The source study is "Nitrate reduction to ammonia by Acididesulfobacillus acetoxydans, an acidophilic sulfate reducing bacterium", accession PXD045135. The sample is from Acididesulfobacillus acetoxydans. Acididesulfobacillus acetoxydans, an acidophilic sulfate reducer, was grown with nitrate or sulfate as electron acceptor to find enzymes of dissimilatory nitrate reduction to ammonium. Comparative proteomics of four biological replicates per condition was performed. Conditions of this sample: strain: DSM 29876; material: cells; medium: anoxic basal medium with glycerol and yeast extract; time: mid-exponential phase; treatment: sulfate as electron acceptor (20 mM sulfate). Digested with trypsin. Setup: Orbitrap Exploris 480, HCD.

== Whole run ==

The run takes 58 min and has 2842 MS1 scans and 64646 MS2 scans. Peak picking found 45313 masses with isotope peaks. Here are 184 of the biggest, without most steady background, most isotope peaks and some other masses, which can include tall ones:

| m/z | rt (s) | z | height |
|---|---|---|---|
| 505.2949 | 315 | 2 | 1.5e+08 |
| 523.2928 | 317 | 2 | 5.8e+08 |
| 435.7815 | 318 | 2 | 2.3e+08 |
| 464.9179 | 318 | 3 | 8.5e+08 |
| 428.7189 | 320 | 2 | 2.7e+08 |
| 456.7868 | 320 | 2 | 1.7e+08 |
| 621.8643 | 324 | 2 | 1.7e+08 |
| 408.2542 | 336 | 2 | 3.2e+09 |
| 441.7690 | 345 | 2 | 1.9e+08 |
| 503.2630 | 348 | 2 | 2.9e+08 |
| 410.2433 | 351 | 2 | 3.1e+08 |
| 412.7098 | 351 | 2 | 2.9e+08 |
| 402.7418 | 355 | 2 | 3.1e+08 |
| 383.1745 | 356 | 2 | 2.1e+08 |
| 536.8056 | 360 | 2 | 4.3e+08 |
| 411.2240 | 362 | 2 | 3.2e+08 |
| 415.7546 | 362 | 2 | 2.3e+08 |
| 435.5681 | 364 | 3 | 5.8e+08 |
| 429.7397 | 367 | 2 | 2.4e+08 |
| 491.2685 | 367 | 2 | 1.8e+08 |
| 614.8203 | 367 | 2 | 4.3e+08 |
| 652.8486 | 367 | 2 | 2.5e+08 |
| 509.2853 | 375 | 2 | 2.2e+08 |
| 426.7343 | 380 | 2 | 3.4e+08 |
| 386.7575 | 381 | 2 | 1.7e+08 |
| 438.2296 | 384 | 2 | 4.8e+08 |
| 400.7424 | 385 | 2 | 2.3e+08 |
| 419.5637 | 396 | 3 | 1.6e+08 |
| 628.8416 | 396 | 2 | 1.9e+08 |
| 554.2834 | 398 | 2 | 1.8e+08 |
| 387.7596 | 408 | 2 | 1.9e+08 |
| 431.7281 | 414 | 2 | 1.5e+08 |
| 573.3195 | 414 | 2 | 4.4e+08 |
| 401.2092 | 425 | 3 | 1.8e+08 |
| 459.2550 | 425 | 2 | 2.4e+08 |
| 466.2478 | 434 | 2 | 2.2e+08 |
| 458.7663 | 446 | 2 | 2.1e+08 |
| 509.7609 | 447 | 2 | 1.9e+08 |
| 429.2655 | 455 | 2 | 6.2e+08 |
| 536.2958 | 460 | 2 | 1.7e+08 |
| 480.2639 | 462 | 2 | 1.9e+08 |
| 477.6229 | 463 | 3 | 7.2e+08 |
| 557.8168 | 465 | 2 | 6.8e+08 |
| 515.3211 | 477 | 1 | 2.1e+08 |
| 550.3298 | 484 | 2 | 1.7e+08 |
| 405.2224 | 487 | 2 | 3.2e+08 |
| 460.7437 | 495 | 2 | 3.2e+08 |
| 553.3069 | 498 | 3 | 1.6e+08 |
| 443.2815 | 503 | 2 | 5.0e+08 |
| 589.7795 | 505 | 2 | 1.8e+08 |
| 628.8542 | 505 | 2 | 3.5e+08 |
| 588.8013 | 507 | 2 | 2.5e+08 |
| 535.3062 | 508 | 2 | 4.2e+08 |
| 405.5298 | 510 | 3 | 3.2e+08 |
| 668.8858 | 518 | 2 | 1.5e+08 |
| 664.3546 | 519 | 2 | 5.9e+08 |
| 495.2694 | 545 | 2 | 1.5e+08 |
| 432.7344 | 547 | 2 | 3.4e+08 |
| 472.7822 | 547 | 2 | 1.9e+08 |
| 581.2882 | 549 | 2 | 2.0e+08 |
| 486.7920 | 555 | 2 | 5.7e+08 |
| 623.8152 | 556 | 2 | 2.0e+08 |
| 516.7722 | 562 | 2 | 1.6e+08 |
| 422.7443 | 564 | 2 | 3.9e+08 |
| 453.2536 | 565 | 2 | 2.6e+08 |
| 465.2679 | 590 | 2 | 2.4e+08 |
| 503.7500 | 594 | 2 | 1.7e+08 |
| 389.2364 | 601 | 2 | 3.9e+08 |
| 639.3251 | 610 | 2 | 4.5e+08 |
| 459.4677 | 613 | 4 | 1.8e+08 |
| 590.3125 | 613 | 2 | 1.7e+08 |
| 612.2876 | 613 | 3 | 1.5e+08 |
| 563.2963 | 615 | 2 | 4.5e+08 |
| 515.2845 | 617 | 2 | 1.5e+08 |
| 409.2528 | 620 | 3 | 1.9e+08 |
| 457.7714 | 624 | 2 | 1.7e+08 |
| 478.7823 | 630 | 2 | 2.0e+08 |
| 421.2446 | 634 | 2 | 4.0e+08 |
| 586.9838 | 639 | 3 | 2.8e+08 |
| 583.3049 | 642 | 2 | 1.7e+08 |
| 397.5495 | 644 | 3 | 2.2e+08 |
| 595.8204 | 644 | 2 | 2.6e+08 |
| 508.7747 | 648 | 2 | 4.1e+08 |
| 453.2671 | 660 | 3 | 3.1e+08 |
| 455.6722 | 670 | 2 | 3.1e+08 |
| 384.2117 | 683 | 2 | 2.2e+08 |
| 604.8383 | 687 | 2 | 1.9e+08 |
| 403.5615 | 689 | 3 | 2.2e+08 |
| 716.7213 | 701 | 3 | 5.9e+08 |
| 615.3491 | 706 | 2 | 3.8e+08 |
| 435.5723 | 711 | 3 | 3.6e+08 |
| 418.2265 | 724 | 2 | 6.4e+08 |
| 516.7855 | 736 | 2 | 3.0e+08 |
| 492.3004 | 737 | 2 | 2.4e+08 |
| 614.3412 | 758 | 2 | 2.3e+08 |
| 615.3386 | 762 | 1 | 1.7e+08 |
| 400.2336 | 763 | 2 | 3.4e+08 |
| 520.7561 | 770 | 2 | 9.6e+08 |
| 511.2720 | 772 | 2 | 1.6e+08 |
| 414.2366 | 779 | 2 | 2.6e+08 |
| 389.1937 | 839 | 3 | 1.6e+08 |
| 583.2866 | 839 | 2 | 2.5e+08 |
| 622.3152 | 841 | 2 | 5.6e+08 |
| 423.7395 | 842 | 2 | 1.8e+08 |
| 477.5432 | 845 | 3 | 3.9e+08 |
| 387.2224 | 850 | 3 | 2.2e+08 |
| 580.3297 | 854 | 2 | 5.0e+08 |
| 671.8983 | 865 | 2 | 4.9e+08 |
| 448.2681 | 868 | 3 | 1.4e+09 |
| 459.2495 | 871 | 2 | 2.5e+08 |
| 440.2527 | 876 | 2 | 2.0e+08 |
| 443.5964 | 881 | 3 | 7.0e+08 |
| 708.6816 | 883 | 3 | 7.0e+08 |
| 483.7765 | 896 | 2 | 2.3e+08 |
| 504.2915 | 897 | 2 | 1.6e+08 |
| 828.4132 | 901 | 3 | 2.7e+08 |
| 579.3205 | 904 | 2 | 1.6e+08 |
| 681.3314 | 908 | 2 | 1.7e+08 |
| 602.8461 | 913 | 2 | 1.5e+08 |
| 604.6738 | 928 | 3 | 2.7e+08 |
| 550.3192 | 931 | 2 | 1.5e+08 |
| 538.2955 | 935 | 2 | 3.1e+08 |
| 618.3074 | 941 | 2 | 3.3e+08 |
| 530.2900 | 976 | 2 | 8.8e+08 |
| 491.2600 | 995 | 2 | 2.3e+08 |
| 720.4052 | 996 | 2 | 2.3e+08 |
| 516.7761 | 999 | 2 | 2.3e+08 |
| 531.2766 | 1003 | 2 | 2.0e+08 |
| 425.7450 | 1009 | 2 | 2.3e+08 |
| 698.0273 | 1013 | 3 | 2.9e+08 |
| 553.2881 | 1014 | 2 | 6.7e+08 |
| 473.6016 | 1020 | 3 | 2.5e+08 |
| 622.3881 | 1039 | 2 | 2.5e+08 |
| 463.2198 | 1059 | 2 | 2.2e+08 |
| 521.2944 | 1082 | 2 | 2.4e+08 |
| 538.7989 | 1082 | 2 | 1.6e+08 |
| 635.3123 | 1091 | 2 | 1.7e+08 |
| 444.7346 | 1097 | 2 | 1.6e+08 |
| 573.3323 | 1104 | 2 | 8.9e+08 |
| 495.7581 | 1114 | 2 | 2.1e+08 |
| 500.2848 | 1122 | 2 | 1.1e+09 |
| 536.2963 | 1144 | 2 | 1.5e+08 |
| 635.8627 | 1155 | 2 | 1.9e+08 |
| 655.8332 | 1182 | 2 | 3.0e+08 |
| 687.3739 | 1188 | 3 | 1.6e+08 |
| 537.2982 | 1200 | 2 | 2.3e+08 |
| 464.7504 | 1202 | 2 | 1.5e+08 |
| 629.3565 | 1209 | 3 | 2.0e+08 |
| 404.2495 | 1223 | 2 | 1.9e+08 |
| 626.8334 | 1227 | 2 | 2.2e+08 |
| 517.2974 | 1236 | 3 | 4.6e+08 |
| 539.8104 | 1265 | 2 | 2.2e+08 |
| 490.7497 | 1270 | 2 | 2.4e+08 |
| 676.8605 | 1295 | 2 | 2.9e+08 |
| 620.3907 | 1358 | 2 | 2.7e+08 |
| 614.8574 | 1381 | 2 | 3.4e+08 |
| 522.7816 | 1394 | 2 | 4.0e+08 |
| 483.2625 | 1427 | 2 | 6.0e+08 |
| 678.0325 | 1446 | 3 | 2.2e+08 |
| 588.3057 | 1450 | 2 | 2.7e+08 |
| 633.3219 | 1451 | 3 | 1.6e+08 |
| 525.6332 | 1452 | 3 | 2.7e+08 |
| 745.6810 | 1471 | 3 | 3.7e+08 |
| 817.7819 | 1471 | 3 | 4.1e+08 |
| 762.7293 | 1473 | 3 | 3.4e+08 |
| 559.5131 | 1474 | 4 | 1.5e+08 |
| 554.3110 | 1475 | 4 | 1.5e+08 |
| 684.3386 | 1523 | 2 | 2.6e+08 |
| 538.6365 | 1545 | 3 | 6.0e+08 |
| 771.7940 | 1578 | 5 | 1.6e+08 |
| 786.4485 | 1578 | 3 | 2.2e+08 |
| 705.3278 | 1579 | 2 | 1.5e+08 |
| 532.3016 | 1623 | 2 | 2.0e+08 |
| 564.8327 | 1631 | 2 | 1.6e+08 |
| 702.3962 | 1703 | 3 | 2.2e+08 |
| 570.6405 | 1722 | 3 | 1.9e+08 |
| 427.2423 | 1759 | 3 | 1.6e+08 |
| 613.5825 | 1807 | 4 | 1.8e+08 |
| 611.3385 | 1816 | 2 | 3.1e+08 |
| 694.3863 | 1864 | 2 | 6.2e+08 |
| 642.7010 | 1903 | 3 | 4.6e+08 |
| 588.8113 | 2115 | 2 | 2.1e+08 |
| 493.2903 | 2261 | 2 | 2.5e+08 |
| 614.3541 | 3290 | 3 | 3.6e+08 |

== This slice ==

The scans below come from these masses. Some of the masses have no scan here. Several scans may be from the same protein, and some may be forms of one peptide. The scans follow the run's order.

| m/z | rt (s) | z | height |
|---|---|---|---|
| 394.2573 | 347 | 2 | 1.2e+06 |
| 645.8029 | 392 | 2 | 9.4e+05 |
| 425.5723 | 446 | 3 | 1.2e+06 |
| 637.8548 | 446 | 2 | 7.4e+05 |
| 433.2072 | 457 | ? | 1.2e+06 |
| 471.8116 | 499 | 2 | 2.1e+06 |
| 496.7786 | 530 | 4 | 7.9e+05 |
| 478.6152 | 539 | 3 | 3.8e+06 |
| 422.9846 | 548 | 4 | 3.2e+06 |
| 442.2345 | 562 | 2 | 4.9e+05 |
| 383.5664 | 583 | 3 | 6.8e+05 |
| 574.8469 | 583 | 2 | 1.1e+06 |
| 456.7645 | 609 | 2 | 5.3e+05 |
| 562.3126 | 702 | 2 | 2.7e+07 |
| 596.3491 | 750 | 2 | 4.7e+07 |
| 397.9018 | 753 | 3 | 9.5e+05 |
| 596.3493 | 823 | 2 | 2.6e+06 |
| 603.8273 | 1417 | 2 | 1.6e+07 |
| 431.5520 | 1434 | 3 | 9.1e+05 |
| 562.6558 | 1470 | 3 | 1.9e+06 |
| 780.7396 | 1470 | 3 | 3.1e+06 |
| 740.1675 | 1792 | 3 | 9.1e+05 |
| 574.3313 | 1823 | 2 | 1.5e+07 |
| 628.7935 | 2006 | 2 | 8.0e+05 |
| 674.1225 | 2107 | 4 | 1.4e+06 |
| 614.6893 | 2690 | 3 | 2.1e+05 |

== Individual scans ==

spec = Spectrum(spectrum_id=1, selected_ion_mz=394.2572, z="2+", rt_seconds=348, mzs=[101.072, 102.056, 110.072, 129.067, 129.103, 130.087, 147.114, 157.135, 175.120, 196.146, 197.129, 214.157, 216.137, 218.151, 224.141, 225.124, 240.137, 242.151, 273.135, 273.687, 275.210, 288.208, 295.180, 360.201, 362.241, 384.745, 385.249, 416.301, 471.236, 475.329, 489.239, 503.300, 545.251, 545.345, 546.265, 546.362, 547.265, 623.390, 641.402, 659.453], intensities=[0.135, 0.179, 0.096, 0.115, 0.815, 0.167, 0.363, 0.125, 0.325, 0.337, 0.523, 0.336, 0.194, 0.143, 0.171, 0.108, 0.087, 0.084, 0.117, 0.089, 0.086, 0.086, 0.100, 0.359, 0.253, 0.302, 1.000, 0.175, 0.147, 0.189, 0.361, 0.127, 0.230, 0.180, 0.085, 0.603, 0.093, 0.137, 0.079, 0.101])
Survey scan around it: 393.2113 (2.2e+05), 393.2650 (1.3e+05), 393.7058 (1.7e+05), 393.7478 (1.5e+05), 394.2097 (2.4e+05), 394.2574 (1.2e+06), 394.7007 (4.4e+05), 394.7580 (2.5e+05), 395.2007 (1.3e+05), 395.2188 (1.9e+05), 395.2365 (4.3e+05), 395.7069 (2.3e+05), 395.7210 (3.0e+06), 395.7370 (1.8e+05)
Proposed peptides:
* QLALSKK	high
From: DNA helicase-like protein (DEACI_0032, A0A8S0WR66)
Matched peaks:
* 385.249 = precursor-H2O++
* 129.103 = y1-H2O+
* 546.362 = y5+
* 147.114 = y1+
* 214.157 = a2+
* 362.241 = y3+
* 216.137 = int(SK)
* 475.329 = y4+
* 224.141 = b2-H2O+
* 130.087 = y1-NH3+
* 623.390 = b6-H2O+
* 101.072 = a1+
* 225.124 = b2-NH3+
* 659.453 = y6+
* 295.180 = b3-H2O+
* 273.687 = y5++
* 275.210 = y2+
* 242.151 = b2+
* 641.402 = b6+

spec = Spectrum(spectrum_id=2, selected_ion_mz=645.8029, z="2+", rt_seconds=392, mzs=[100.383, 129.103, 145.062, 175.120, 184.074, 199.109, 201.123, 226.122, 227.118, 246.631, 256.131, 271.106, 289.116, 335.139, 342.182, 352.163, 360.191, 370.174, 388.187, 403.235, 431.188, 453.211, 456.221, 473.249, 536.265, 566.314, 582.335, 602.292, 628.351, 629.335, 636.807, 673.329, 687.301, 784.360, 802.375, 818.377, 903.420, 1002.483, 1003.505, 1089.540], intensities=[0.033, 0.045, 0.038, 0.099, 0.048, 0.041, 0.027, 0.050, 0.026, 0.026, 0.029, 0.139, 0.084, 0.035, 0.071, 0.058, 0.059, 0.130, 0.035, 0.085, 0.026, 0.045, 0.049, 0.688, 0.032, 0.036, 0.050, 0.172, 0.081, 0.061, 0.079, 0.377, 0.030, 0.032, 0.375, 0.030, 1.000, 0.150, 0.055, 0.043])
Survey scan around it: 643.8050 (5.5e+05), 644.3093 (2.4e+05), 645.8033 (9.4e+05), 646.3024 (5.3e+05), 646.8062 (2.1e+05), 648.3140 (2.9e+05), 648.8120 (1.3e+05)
Proposed peptides:
* GSGSVTEAEPGSGR	high
From: 3D domain-containing protein (DEACI_0507, A0A8S0VVN8)
Matched peaks:
* 903.420 = y9+
* 473.249 = y5+
* 673.329 = y7+
* 802.375 = y8+
* 602.292 = y6+
* 1002.483 = y10+
* 271.106 = b4-H2O+
* 370.174 = b5-H2O+
* 175.120 = y1+
* 289.116 = b4+
* 360.191 = a5+
* 456.221 = y5-NH3+
* 184.074 = b3-H2O+
* 145.062 = b2+
* 388.187 = b5+
* 784.360 = y8-H2O+
* 536.265 = y11-H2O++
* 201.123 = int(VT)

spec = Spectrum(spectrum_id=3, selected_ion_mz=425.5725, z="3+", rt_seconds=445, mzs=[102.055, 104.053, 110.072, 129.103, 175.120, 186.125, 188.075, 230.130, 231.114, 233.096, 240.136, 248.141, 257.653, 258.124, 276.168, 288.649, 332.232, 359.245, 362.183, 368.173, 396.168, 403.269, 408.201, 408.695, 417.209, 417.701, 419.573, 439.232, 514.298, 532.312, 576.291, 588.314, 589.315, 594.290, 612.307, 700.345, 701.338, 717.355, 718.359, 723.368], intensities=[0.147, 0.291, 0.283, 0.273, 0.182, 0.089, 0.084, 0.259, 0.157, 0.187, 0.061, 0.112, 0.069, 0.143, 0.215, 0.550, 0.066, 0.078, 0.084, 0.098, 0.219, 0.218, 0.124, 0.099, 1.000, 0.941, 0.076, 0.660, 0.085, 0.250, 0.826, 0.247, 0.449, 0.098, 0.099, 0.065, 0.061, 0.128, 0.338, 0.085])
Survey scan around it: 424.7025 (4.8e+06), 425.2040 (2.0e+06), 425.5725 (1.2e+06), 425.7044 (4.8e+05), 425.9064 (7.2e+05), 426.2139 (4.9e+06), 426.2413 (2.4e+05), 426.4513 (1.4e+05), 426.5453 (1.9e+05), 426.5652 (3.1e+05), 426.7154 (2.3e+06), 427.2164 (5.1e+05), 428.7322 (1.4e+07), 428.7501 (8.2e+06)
Proposed peptides:
* EKDLGSLEAGKK	fairly high
From: 5-methylthioadenosine/S-adenosylhomocysteine deaminase (DEACI_0277, A0A8S0Y4I4)
Matched peaks:
* 129.103 = y1-H2O+
* 532.312 = y5+
* 403.269 = y4+
* 102.055 = a1+
* 612.307 = b6-H2O+
* 514.298 = y5-H2O+
* 419.573 = precursor-H2O+++
* 257.653 = y5-H2O++
* 332.232 = y3+
* 240.136 = b2-H2O+

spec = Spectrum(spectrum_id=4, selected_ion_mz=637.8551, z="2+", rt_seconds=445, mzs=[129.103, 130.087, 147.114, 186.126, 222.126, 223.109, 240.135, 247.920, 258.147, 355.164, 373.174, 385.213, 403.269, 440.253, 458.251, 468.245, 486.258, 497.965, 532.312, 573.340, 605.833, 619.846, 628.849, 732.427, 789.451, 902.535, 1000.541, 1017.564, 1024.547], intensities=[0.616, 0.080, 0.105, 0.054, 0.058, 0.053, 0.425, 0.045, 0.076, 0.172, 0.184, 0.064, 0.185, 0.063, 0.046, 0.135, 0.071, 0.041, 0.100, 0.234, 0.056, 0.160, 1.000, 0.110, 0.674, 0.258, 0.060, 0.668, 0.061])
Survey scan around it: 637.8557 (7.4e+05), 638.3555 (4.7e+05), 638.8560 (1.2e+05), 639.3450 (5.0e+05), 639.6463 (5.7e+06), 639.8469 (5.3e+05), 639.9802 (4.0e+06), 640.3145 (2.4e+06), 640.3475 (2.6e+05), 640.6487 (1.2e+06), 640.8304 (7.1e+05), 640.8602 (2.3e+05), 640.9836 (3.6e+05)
Proposed peptides:
* EKDLGSLEAGKK	high
From: 5-methylthioadenosine/S-adenosylhomocysteine deaminase (DEACI_0277, A0A8S0Y4I4)
Matched peaks:
* 628.849 = precursor-H2O++
* 789.451 = y8+
* 1017.564 = y10+
* 129.103 = y1-H2O+
* 240.135 = b2-H2O+
* 902.535 = y9+
* 403.269 = y4+
* 373.174 = b3+
* 355.164 = b3-H2O+
* 468.245 = b4-H2O+
* 732.427 = y7+
* 147.114 = y1+
* 532.312 = y5+
* 130.087 = y1-NH3+
* 258.147 = b2+
* 486.258 = b4+
* 1000.541 = y10-NH3+
* 186.126 = int(GK)

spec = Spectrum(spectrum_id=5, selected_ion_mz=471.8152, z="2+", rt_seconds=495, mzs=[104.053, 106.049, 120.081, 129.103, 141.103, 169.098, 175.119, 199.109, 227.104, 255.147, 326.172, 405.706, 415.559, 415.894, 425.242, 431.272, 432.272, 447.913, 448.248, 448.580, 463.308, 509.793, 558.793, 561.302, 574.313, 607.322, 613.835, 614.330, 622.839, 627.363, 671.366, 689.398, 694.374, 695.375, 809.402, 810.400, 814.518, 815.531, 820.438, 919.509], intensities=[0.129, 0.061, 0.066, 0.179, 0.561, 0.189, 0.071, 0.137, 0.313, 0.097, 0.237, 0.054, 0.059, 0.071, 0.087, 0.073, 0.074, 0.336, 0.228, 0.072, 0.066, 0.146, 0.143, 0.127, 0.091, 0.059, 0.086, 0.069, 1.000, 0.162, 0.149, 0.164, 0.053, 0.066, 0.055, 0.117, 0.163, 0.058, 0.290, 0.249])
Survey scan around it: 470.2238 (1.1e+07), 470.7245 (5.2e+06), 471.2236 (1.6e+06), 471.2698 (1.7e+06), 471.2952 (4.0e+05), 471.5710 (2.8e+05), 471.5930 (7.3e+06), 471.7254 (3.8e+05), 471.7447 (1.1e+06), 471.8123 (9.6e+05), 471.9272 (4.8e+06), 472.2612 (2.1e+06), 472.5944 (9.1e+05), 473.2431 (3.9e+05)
Proposed peptides:
* KGVELLKR	fairly high
From: Prenyltransferase/squalene oxidase (DEACI_0342, A0A8S0XZE8)
Matched peaks:
* 169.098 = b2-NH3+
* 814.518 = y7+
* 199.109 = b4-NH3++
* 175.119 = y1+
Likely interfering peptide: APPEVVMKEREK [z=3] - y4+ 561.302, y5+ 689.398, y6+ 820.438, y7+ 919.509

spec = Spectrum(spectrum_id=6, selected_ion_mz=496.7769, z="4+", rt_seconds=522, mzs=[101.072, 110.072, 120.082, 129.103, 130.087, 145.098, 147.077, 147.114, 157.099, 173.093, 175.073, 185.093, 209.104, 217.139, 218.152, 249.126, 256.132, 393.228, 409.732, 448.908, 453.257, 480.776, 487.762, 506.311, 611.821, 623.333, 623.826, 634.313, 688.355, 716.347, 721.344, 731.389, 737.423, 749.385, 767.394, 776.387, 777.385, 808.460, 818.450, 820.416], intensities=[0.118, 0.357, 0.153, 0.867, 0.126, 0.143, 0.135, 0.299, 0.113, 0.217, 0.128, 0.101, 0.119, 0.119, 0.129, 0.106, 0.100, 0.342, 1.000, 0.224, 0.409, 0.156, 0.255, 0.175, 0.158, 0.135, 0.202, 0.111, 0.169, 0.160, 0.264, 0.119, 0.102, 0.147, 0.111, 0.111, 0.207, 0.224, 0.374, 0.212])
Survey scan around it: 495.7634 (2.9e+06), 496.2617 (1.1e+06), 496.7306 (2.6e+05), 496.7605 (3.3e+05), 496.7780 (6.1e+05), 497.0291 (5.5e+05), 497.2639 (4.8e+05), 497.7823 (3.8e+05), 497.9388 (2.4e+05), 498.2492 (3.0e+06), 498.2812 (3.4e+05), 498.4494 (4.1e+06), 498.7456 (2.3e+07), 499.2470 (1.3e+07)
Proposed peptides:
* HAALIQKPLHGPTSM[Oxidation]PAAK	fairly high
From: 5-methylthioadenosine/S-adenosylhomocysteine deaminase (DEACI_0277, A0A8S0Y4I4)
Matched peaks:
* 129.103 = y1-H2O+
* 110.072 = immonium H
* 393.228 = b4+
* 147.114 = y1+
* 506.311 = b5+
* 611.821 = y12++
* 480.776 = precursor-CH4SO++++
* 145.098 = y3++
* 218.152 = y2+
* 130.087 = y1-NH3+
* 731.389 = y14-NH3++
* 209.104 = b2+
* 101.072 = immonium Q
* 256.132 = int(GPT)

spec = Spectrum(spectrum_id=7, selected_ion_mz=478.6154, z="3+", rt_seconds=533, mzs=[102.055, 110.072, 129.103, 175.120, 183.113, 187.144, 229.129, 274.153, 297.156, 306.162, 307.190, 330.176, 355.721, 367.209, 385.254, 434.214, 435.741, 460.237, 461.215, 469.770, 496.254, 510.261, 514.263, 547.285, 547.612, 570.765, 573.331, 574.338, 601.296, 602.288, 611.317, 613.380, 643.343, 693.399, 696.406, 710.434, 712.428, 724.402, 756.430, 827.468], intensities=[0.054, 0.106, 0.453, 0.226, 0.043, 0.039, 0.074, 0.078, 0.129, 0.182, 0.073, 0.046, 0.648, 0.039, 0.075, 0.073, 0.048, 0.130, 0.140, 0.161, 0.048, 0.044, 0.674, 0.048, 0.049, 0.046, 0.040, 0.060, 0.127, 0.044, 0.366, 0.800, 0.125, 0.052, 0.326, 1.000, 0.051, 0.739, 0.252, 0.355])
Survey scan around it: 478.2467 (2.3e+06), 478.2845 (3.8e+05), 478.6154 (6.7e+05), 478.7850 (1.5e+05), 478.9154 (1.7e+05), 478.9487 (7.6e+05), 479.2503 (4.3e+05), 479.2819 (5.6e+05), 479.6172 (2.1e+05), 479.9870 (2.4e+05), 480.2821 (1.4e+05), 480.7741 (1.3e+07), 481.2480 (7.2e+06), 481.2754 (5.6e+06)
Proposed peptides:
* ERVEPLPPVRGKG	fairly high
From: Uncharacterized protein (DEACI_2623, A0A8S0W8R5)
Matched peaks:
* 710.434 = y7+
* 613.380 = y6+
* 724.402 = b6+
* 514.263 = b4+
* 355.721 = y7++
* 611.317 = b5+
* 696.406 = a6+
* 306.162 = b5++
* 297.156 = b5-H2O++
* 307.190 = y6++
* 102.055 = a1+
* 496.254 = b4-H2O+
* 367.209 = b3-H2O+

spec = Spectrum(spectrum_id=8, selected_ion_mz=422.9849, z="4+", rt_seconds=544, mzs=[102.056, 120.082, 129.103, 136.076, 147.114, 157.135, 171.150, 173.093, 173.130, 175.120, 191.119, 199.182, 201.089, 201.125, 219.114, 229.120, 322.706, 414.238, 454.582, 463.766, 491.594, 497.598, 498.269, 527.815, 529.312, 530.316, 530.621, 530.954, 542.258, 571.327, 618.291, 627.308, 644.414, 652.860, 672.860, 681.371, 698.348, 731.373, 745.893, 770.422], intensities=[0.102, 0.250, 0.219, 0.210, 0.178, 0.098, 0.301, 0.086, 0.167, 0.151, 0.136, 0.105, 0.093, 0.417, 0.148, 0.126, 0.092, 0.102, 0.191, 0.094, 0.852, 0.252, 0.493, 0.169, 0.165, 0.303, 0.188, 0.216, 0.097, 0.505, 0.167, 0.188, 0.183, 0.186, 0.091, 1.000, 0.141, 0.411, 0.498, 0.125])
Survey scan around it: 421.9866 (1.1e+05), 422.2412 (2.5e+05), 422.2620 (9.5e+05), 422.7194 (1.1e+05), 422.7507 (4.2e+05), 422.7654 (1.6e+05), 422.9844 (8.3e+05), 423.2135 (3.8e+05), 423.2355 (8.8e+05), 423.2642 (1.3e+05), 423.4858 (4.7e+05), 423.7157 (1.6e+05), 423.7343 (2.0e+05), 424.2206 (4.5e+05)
Proposed peptides:
* VVEGYSKRPQLQER	high
From: GTP cyclohydrolase 1 (folE, A0A8S0WFR2)
Matched peaks:
* 681.371 = y11++
* 571.327 = y9++
* 745.893 = y12++
* 201.125 = int(VE-CO)
* 171.150 = a2+
* 497.598 = y12+++
* 530.954 = y13+++ iso1
* 136.076 = immonium Y
* 454.582 = y11+++
* 530.621 = y13+++
* 652.860 = y10++
* 527.815 = y8++
* 175.120 = y1+
* 229.120 = int(VE)
* 770.422 = y6+
* 102.056 = immonium E
* 463.766 = y7++
* 672.860 = y11-NH3++

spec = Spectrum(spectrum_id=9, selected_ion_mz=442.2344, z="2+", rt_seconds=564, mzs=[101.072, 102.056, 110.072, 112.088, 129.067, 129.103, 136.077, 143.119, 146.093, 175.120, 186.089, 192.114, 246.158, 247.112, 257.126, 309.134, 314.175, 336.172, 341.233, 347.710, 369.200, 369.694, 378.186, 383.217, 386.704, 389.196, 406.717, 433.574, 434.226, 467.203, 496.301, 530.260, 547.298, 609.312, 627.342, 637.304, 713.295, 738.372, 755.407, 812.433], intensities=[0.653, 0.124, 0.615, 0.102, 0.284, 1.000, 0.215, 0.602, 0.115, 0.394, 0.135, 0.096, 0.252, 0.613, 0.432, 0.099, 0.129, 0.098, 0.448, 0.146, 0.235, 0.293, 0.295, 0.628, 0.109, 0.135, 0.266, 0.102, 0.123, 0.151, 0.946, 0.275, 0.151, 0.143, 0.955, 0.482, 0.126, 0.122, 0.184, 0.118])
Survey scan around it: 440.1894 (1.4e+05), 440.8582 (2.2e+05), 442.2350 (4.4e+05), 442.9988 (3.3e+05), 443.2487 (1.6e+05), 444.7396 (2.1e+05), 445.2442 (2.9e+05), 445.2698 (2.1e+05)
Proposed peptides:
* AGQMLHAR	high
From: RNA pseudouridylate synthase (DEACI_0152, A0A8S0WHQ4)
Matched peaks:
* 627.342 = y5+
* 496.301 = y4+
* 101.072 = a2+
* 383.217 = y3+
* 110.072 = immonium H
* 257.126 = b3+
* 175.120 = y1+
* 369.694 = y6-NH3++
* 129.067 = b2+
* 406.717 = y7++
* 246.158 = y2+
* 755.407 = y6+
* 186.089 = int(GQ)
* 314.175 = y5++
* 738.372 = y6-NH3+
* 812.433 = y7+
* 112.088 = immonium R-NH3

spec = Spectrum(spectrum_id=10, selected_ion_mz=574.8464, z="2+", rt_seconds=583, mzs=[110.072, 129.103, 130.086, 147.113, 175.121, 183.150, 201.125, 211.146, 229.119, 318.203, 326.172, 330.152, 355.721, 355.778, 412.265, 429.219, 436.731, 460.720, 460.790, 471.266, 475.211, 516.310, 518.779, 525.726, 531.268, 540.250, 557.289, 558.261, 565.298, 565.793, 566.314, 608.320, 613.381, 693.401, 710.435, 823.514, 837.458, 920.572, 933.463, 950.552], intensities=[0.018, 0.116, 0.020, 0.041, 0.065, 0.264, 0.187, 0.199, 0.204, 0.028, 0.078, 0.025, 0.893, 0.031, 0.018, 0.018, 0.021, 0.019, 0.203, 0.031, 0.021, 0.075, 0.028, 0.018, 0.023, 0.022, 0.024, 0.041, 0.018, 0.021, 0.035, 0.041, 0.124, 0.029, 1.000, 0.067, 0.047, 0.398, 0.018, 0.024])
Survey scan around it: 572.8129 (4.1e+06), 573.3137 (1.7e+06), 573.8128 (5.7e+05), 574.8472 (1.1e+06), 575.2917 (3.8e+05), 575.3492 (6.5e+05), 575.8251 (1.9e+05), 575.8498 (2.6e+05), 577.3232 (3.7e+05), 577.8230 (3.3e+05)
Relative to scan 7, this peptide measures about 285.15 Da lighter. Shared peaks include scan 7's y6+, y7+ and y7++. Shifted by that mass: scan 7's b4+ to 229.119 (b2+ here), b5+ to 326.172 (b3+ here).
Proposed peptides:
* VEPLPPVRGKG	fairly high
From: Uncharacterized protein (DEACI_2623, A0A8S0W8R5)
Matched peaks:
* 710.435 = y7+
* 355.721 = y7++
* 920.572 = y9+
* 183.150 = int(PL-CO)
* 229.119 = b2+
* 460.790 = y9++
* 211.146 = int(PL)
* 201.125 = a2+
* 613.381 = y6+
* 326.172 = b3+
* 516.310 = y10-H2O++
* 823.514 = y8+
* 693.401 = y7-NH3+
* 412.265 = y8++

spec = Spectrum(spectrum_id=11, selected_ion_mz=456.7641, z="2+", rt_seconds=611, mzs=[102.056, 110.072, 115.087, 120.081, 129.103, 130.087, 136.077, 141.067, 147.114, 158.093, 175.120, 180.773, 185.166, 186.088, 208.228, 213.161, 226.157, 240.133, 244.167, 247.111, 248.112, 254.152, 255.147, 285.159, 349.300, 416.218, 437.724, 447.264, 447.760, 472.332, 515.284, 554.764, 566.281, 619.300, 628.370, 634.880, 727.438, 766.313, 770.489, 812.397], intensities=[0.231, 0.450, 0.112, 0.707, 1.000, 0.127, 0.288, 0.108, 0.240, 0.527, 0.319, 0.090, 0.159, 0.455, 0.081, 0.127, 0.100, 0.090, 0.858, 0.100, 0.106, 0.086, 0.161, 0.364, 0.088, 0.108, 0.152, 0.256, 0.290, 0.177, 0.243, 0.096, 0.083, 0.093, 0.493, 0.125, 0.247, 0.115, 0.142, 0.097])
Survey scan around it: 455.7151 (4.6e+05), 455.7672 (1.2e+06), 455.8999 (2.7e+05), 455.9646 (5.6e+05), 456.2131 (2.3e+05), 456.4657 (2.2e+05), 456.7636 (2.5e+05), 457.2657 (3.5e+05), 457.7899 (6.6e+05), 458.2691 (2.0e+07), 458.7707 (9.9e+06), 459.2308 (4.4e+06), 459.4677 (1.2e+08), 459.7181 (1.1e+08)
Proposed peptides:
* NAVIVGDPK	high
From: DNA helicase-like protein (DEACI_0032, A0A8S0WR66)
Matched peaks:
* 129.103 = y1-H2O+
* 244.167 = y2+
* 158.093 = a2+
* 628.370 = y6+
* 186.088 = b2+
* 285.159 = b3+
* 447.760 = precursor-H2O++
* 727.438 = y7+
* 515.284 = y5+
* 147.114 = y1+
* 185.166 = int(VI-CO)
* 130.087 = y1-NH3+
* 213.161 = int(VI)
* 416.218 = y4+
* 226.157 = y2-H2O+

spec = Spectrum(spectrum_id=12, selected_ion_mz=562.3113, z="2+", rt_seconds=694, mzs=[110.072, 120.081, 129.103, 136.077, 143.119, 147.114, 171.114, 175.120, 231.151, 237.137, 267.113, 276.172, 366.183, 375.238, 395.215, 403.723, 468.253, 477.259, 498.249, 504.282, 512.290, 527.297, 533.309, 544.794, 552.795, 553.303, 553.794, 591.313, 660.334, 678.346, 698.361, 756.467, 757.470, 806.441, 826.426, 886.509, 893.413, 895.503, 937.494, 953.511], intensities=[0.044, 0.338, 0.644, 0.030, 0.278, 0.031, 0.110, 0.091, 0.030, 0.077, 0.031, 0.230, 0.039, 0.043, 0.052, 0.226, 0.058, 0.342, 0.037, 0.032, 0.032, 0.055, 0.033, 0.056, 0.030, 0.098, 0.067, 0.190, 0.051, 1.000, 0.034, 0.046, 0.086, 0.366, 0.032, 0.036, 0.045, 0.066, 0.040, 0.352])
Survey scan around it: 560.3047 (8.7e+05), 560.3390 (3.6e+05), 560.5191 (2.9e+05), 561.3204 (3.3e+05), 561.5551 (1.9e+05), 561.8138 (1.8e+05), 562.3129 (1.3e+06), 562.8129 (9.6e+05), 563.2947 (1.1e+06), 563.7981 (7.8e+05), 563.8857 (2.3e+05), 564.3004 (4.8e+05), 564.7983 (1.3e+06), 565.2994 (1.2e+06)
Proposed peptides:
* GIFKSSEVTR	high
From: GTP cyclohydrolase 1 (folE, A0A8S0WFR2)
Matched peaks:
* 678.346 = y6+
* 806.441 = y7+
* 953.511 = y8+
* 477.259 = y8++
* 120.081 = immonium F
* 143.119 = a2+
* 276.172 = int(FK)
* 403.723 = y7++
* 591.313 = y5+
* 171.114 = b2+
* 553.303 = precursor-H2O++
* 175.120 = y1+
* 553.794 = precursor-NH3++
* 468.253 = y8-H2O++
* 395.215 = y7-NH3++
* 660.334 = y6-H2O+
* 375.238 = y3+
* 533.309 = b5+
* 504.282 = y4+

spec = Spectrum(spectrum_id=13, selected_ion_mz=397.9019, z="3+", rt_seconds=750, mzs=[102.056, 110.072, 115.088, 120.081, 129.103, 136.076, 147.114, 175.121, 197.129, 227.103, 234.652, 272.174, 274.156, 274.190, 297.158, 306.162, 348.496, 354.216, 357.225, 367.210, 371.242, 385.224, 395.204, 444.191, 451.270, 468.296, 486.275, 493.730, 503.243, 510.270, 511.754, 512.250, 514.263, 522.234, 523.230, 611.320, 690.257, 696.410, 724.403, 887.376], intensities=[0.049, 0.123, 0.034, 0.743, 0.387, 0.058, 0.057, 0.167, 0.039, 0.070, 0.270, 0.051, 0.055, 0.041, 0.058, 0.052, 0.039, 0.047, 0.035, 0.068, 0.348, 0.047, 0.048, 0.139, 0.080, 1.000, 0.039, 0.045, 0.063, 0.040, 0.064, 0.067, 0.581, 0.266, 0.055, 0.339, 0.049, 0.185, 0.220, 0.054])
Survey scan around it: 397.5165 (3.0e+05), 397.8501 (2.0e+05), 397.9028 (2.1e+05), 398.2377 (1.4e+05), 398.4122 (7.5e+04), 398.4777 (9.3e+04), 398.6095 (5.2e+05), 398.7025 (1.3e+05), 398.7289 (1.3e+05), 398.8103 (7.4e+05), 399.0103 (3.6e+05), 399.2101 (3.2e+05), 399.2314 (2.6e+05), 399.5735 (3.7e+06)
Against scan 7, this peptide measures about 242.14 Da lighter. The peaks in common include that scan's b4+, b5+, b5++ and b6+. Shifted by that mass, divided by the ion's charge: scan 7's y6+ to 371.242 (y3+ here), y7+ to 468.296 (y4+ here), y7++ to 234.652 (y4++ here).
Proposed peptides:
* ERVEPLPPVR	high
From: Uncharacterized protein (DEACI_2623, A0A8S0W8R5)
Matched peaks:
* 468.296 = y4+
* 514.263 = b4+
* 371.242 = y3+
* 611.320 = b5+
* 234.652 = y4++
* 724.403 = b6+
* 696.410 = a6+
* 175.121 = y1+
* 451.270 = y4-NH3+
* 227.103 = int(EP)
* 367.210 = b3-H2O+
* 297.158 = b5-H2O++
* 306.162 = b5++
* 102.056 = a1+
* 354.216 = y3-NH3+
* 385.224 = b3+
* 274.190 = y2+
* 197.129 = int(PV)
* 357.225 = a3+

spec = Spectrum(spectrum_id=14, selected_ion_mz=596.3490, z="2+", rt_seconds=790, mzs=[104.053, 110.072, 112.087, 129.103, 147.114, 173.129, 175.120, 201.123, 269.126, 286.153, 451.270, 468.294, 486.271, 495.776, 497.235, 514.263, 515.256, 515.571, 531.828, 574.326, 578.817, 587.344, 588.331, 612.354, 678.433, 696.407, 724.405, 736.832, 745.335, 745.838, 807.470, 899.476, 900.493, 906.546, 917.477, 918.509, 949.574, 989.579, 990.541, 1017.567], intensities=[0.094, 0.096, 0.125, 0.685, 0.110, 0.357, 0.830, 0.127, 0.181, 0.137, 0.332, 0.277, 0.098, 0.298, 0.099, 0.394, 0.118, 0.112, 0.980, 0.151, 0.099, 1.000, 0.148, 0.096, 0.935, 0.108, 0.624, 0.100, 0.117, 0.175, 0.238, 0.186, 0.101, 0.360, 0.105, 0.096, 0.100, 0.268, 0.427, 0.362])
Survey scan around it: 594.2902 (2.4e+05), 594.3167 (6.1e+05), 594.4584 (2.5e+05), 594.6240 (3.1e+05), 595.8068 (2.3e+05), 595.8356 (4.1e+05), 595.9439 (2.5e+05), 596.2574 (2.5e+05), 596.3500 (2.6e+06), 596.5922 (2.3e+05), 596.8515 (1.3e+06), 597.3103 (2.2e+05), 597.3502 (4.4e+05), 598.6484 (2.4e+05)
The same neutral mass as scan 13, in a different charge state. Recurring here: that scan's b4+, b6+, y1+ and y4+.
Proposed peptides:
* ERVEPLPPVR	high
From: Uncharacterized protein (DEACI_2623, A0A8S0W8R5)
Matched peaks:
* 587.344 = precursor-H2O++
* 531.828 = y9++
* 678.433 = y6+
* 175.120 = y1+
* 724.405 = b6+
* 514.263 = b4+
* 906.546 = y8+
* 451.270 = y4-NH3+
* 468.294 = y4+
* 807.470 = y7+
* 269.126 = b2-NH3+
* 286.153 = b2+
* 112.087 = immonium R-NH3
* 696.407 = a6+
* 900.493 = b8-H2O+
* 497.235 = b4-NH3+
* 486.271 = a4+
* 918.509 = b8+

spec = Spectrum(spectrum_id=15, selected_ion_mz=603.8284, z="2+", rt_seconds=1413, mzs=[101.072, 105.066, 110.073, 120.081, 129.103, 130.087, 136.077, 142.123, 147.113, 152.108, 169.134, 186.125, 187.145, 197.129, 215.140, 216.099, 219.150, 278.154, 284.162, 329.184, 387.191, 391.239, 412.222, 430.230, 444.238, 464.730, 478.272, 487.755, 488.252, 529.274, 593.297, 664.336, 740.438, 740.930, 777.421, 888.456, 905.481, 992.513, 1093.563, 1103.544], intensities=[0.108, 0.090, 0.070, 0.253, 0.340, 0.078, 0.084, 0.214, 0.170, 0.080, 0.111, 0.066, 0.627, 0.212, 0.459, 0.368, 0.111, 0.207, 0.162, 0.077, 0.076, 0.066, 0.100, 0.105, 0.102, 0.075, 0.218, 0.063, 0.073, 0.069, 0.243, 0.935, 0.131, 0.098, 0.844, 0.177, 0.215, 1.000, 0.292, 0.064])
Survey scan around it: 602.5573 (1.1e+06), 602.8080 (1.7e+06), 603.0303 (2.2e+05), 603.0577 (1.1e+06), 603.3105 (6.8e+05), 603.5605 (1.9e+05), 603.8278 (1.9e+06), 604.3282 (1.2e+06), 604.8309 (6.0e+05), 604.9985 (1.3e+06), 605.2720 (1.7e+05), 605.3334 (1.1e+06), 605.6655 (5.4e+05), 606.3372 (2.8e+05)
Proposed peptides:
* LTSQIADSIMK	high
From: GTP cyclohydrolase 1 (folE, A0A8S0WFR2)
Matched peaks:
* 992.513 = y9+
* 664.336 = y6+
* 777.421 = y7+
* 187.145 = a2+
* 215.140 = b2+
* 216.099 = int(SQ)
* 129.103 = y1-H2O+
* 1093.563 = y10+
* 593.297 = y5+
* 478.272 = y4+
* 905.481 = y8+
* 197.129 = b2-H2O+
* 278.154 = y2+
* 888.456 = y8-NH3+
* 147.113 = y1+
* 284.162 = b3-H2O+
* 101.072 = immonium Q
* 430.230 = b4+
* 444.238 = y8-H2O++
* 412.222 = b4-H2O+
* 130.087 = y1-NH3+
* 329.184 = int(SQI)
* 387.191 = int(IADS)
* 488.252 = y9-H2O++ iso1
* 391.239 = y3+
* 487.755 = y9-H2O++

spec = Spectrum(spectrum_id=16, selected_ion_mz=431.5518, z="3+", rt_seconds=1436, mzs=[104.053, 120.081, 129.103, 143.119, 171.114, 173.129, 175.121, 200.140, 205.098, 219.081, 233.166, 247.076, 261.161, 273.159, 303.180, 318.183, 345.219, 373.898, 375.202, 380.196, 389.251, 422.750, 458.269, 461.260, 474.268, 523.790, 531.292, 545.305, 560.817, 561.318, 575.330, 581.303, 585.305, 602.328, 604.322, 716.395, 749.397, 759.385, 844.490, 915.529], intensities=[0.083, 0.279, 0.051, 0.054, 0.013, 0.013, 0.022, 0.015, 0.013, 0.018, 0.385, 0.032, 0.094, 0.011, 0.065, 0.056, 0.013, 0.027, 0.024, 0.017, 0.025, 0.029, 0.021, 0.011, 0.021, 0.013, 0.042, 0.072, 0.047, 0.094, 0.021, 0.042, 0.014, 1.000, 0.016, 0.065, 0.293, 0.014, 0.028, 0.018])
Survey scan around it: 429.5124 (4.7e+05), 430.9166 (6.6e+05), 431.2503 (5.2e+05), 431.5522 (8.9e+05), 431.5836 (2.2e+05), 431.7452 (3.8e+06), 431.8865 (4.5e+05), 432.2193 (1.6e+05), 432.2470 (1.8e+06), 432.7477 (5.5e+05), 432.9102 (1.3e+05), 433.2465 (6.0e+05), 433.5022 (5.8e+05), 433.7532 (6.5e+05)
Proposed peptides:
* MDMAKIEEAVR	fairly high
From: GTP cyclohydrolase 1 (folE, A0A8S0WFR2)
Matched peaks:
* 104.053 = immonium M
* 716.395 = y6+
* 581.303 = y10++
* 247.076 = b2+
* 422.750 = y7++
* 844.490 = y7+
* 175.121 = y1+
* 474.268 = y4+
* 458.269 = y8++
* 219.081 = a2+
* 915.529 = y8+
* 585.305 = y5-H2O+
* 523.790 = y9++

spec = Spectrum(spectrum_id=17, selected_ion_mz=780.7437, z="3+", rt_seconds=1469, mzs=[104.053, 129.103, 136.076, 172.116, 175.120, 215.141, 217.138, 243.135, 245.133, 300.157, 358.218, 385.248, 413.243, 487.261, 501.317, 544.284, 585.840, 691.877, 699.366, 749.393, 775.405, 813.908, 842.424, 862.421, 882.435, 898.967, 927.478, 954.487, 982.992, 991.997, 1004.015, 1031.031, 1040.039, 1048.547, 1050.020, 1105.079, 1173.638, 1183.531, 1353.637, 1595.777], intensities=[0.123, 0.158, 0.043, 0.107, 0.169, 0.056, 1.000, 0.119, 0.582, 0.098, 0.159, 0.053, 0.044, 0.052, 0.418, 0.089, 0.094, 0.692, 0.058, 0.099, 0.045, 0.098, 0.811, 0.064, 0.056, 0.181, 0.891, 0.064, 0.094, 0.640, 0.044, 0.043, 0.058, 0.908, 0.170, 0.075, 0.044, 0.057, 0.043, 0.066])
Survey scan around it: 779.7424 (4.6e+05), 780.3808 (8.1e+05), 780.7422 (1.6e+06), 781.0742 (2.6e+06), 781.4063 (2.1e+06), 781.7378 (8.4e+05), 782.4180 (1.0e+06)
Proposed peptides:
* MILEGIGEDPDREGLVDTPKR	high
From: GTP cyclohydrolase 1 (folE, A0A8S0WFR2)
Matched peaks:
* 217.138 = a2+
* 1048.547 = y19++
* 927.478 = y17++
* 842.424 = y15++
* 691.877 = y12++
* 991.997 = y18++
* 245.133 = b2+
* 501.317 = y4+
* 898.967 = y16++
* 175.120 = y1+
* 358.218 = b3+
* 104.053 = immonium M
* 243.135 = int(LE)
* 749.393 = y13++
* 300.157 = int(LEG)
* 813.908 = y14++
* 585.840 = y10++
* 982.992 = y18-H2O++
* 544.284 = b5+
* 1105.079 = y20++
* 699.366 = y19+++
* 215.141 = int(LE-CO)
* 487.261 = b4+
* 413.243 = int(ILEG)

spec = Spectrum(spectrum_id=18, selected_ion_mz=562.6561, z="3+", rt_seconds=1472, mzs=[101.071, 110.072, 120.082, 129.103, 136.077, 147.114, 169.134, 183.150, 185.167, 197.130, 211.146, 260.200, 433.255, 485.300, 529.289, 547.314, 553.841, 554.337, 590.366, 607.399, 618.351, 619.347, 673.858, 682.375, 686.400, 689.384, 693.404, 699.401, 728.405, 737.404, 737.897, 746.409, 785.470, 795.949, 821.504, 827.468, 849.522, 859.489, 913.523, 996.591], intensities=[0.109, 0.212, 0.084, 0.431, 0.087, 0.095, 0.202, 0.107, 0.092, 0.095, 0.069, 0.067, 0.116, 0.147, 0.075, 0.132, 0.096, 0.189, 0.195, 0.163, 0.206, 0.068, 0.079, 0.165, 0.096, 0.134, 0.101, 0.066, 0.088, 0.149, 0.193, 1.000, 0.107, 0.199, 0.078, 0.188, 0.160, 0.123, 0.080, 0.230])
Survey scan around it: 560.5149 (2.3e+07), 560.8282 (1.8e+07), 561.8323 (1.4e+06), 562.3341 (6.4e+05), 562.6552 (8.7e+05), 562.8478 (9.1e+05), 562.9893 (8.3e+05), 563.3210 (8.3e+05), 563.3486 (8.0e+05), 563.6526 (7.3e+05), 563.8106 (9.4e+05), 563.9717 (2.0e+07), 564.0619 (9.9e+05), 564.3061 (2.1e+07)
Proposed peptides:
* KKDVLDQLGAAAETVK	high
From: DNA helicase-like protein (DEACI_0032, A0A8S0WR66)
Matched peaks:
* 746.409 = y8+
* 129.103 = b2++
* 618.351 = y6+
* 827.468 = b7+
* 682.375 = b6-NH3+
* 689.384 = y7+
* 547.314 = y5+
* 859.489 = y9+
* 101.071 = immonium Q
* 147.114 = y1+
* 728.405 = y8-H2O+
* 699.401 = b6+

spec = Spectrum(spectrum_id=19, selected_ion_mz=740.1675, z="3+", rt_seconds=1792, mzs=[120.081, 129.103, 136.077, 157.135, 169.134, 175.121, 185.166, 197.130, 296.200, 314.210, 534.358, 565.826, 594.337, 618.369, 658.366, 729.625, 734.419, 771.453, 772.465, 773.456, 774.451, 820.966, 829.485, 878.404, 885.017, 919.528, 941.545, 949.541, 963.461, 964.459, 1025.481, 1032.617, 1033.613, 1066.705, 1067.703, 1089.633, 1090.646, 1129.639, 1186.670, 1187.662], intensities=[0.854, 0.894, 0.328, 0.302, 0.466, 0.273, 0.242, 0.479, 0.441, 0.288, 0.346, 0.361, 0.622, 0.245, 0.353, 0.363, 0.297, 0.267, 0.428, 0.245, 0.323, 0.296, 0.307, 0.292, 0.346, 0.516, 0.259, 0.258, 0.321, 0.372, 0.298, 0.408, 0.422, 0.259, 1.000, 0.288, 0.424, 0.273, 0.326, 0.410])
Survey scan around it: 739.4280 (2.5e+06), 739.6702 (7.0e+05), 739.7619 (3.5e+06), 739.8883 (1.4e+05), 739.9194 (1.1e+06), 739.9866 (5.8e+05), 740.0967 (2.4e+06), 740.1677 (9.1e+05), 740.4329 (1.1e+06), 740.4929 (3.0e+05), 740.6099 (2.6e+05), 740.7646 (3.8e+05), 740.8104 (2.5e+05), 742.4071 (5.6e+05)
Proposed peptides: unidentified

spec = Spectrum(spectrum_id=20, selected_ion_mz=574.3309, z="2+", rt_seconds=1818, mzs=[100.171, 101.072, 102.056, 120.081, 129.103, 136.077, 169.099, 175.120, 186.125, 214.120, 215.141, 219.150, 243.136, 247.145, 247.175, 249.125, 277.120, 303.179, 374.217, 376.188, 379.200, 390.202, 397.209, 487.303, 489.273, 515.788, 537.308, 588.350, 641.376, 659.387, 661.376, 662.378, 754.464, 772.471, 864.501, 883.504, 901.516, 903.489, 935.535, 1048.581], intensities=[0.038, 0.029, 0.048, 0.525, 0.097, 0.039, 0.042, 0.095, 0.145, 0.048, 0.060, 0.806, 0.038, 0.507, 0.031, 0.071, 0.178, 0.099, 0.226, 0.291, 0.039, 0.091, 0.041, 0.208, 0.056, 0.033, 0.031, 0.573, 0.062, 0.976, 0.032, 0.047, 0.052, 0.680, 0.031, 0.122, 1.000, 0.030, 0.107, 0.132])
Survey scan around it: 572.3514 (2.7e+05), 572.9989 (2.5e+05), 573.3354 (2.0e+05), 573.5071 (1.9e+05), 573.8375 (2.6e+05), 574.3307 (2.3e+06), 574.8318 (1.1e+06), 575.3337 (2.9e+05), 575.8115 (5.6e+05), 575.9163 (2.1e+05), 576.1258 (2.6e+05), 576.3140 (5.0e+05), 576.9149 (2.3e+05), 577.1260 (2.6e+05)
Proposed peptides:
* VFELATLAGAR	high
From: 5-methylthioadenosine/S-adenosylhomocysteine deaminase (DEACI_0277, A0A8S0Y4I4)
Matched peaks:
* 901.516 = y9+
* 659.387 = y7+
* 219.150 = a2+
* 772.471 = y8+
* 588.350 = y6+
* 120.081 = immonium F
* 247.145 = b2+
* 376.188 = b3+
* 374.217 = y4+
* 487.303 = y5+
* 277.120 = int(FE)
* 1048.581 = y10+
* 883.504 = y9-H2O+
* 303.179 = y3+
* 175.120 = y1+
* 390.202 = int(FEL)
* 249.125 = int(FE-CO)
* 641.376 = y7-H2O+
* 215.141 = int(TL)
* 489.273 = b4+
* 754.464 = y8-H2O+
* 102.056 = immonium E
* 243.136 = int(EL)
* 515.788 = y10-H2O++

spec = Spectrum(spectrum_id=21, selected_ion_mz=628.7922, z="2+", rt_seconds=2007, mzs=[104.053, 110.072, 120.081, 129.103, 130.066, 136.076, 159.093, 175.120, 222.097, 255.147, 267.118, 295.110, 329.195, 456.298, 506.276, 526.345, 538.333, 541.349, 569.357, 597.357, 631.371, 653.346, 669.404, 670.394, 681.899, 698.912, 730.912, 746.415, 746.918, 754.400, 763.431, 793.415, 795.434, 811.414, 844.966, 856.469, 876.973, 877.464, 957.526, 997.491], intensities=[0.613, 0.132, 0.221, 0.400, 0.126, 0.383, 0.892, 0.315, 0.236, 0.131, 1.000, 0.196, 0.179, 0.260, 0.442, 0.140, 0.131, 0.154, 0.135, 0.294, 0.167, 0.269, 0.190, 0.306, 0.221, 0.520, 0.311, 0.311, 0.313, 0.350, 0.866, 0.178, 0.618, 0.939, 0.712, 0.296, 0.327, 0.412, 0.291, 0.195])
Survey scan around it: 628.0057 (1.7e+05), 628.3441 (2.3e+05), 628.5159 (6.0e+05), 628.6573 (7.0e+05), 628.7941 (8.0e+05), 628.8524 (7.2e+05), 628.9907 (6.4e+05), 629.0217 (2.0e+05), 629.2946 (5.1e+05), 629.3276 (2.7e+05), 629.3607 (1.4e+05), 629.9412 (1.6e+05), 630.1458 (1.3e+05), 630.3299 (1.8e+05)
Proposed peptides:
* DGSWGTFPSFR	high
From: Prenyltransferase/squalene oxidase (DEACI_0342, A0A8S0XZE8)
Matched peaks:
* 811.414 = y7+
* 159.093 = immonium W
* 506.276 = y4+
* 754.400 = y6+
* 175.120 = y1+
* 653.346 = y5+
* 120.081 = immonium F
* 997.491 = y8+
Likely interfering peptide: LSVTWELVPGR [z=2] - y3+ 329.195, y5+ 541.349, y6+ 670.394, y7+ 856.469, y8+ 957.526

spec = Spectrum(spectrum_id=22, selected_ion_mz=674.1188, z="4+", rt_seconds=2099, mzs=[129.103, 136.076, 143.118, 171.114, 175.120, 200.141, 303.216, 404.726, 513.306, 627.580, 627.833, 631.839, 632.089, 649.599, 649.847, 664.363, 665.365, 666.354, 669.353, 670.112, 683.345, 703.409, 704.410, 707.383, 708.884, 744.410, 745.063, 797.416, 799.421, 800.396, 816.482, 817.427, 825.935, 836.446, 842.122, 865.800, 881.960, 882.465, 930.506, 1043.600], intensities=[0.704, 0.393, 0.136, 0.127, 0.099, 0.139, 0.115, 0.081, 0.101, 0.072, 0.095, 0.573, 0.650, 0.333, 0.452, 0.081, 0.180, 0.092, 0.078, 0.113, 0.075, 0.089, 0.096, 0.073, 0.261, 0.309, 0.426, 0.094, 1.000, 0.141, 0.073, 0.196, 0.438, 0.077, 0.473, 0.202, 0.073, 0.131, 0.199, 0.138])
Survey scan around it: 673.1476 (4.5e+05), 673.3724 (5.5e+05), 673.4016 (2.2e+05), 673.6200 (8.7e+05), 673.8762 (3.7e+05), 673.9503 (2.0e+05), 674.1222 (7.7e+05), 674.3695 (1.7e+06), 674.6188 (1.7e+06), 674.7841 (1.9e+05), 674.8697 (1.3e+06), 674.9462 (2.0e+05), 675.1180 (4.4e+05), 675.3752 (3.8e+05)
Proposed peptides:
* KYPQAATGLLYASGPLRPWLYAEK	fairly high
From: Glycerophosphodiester phosphodiesterase domain protein (DEACI_1307, A0A8S0WML7)
Matched peaks:
* 799.421 = b8-H2O+
* 129.103 = y1-H2O+
* 825.935 = y14++
* 136.076 = immonium Y
* 744.410 = y13++
* 708.884 = y12++
* 930.506 = b9+
* 817.427 = b8+
* 665.365 = y11++
* 800.396 = b8-NH3+
* 1043.600 = b10+
* 882.465 = y15++

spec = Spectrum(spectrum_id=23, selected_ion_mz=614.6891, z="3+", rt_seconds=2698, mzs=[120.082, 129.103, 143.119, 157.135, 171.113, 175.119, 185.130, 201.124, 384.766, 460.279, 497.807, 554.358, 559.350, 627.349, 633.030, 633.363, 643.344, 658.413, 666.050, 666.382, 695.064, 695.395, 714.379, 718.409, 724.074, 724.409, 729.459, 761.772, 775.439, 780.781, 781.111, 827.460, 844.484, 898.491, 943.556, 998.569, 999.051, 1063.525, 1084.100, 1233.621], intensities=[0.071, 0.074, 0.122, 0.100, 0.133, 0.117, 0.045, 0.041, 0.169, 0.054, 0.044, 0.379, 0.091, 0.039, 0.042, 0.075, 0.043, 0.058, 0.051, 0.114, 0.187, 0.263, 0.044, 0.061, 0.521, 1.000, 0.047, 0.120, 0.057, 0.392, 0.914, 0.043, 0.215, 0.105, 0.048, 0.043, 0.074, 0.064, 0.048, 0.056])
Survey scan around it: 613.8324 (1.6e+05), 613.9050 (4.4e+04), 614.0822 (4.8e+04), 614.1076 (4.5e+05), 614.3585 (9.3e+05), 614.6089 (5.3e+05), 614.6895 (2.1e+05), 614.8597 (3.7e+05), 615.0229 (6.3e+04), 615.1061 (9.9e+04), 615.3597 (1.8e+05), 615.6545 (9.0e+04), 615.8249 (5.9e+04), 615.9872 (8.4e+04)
Proposed peptides:
* KKDVLDQLGAAAETVKR	low
From: DNA helicase-like protein (DEACI_0032, A0A8S0WR66), if the peptide is right
Matched peaks:
* 175.119 = y1+
* 129.103 = b2++
* 998.569 = y10-NH3+
* 827.460 = b7+

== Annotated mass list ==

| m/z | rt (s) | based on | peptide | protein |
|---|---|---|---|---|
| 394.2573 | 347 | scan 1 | QLALSKK | DNA helicase-like protein (A0A8S0WR66) |
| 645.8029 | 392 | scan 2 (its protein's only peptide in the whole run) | GSGSVTEAEPGSGR | 3D domain-containing protein (A0A8S0VVN8) (rests on one peptide) |
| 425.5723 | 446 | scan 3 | EKDLGSLEAGKK | 5-methylthioadenosine/S-adenosylhomocysteine deaminase (A0A8S0Y4I4) |
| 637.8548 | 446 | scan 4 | EKDLGSLEAGKK | 5-methylthioadenosine/S-adenosylhomocysteine deaminase (A0A8S0Y4I4) |
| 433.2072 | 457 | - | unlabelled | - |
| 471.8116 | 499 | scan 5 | KGVELLKR | Prenyltransferase/squalene oxidase (A0A8S0XZE8) |
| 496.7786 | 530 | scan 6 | HAALIQKPLHGPTSM[Oxidation]PAAK | 5-methylthioadenosine/S-adenosylhomocysteine deaminase (A0A8S0Y4I4) |
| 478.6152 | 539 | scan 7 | ERVEPLPPVRGKG | Uncharacterized protein (A0A8S0W8R5) |
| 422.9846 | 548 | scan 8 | VVEGYSKRPQLQER | folE |
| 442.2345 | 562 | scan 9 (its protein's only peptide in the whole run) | AGQMLHAR | RNA pseudouridylate synthase (A0A8S0WHQ4) (rests on one peptide) |
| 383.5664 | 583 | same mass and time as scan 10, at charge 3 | VEPLPPVRGKG | Uncharacterized protein (A0A8S0W8R5) |
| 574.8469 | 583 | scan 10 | VEPLPPVRGKG | Uncharacterized protein (A0A8S0W8R5) |
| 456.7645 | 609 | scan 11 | NAVIVGDPK | DNA helicase-like protein (A0A8S0WR66) |
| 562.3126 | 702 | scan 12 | GIFKSSEVTR | folE |
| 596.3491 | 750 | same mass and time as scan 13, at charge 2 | ERVEPLPPVR | Uncharacterized protein (A0A8S0W8R5) |
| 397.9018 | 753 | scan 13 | ERVEPLPPVR | Uncharacterized protein (A0A8S0W8R5) |
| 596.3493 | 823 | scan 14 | ERVEPLPPVR | Uncharacterized protein (A0A8S0W8R5) |
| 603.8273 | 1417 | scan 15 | LTSQIADSIMK | folE |
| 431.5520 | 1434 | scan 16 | MDMAKIEEAVR | folE |
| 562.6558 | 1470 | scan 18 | KKDVLDQLGAAAETVK | DNA helicase-like protein (A0A8S0WR66) |
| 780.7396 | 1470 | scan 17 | MILEGIGEDPDREGLVDTPKR | folE |
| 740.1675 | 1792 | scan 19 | unlabelled | - |
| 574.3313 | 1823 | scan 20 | VFELATLAGAR | 5-methylthioadenosine/S-adenosylhomocysteine deaminase (A0A8S0Y4I4) |
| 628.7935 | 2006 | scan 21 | DGSWGTFPSFR | Prenyltransferase/squalene oxidase (A0A8S0XZE8) |
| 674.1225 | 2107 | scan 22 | KYPQAATGLLYASGPLRPWLYAEK | Glycerophosphodiester phosphodiesterase domain protein (A0A8S0WML7) |
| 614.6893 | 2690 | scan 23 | KKDVLDQLGAAAETVKR (uncertain) | DNA helicase-like protein (A0A8S0WR66), if the peptide is right |

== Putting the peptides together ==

- Scans 1, 11 and 18: 3 peptides of DNA helicase-like protein (DEACI_0032, A0A8S0WR66). These scans cover residues 750-765, 1007-1013 and 1347-1355 of its 1990 residues. Scan 23 may belong here too.
- Scans 3, 4, 6 and 20: 3 peptides of 5-methylthioadenosine/S-adenosylhomocysteine deaminase (DEACI_0277, A0A8S0Y4I4). These scans cover residues 322-351 and 356-367 of its 443 residues.
- Scans 5 and 21: 2 peptides of Prenyltransferase/squalene oxidase (DEACI_0342, A0A8S0XZE8). These scans cover residues 309-316 and 321-331 of its 522 residues.
- Scans 7, 10, 13 and 14: 3 peptides of Uncharacterized protein (DEACI_2623, A0A8S0W8R5). These scans cover residues 77-89 of its 89 residues.
- Scans 8, 12, 15, 16 and 17: 5 peptides of GTP cyclohydrolase 1 (folE, A0A8S0WFR2). These scans cover residues 1-32, 106-130 and 167-176 of its 188 residues.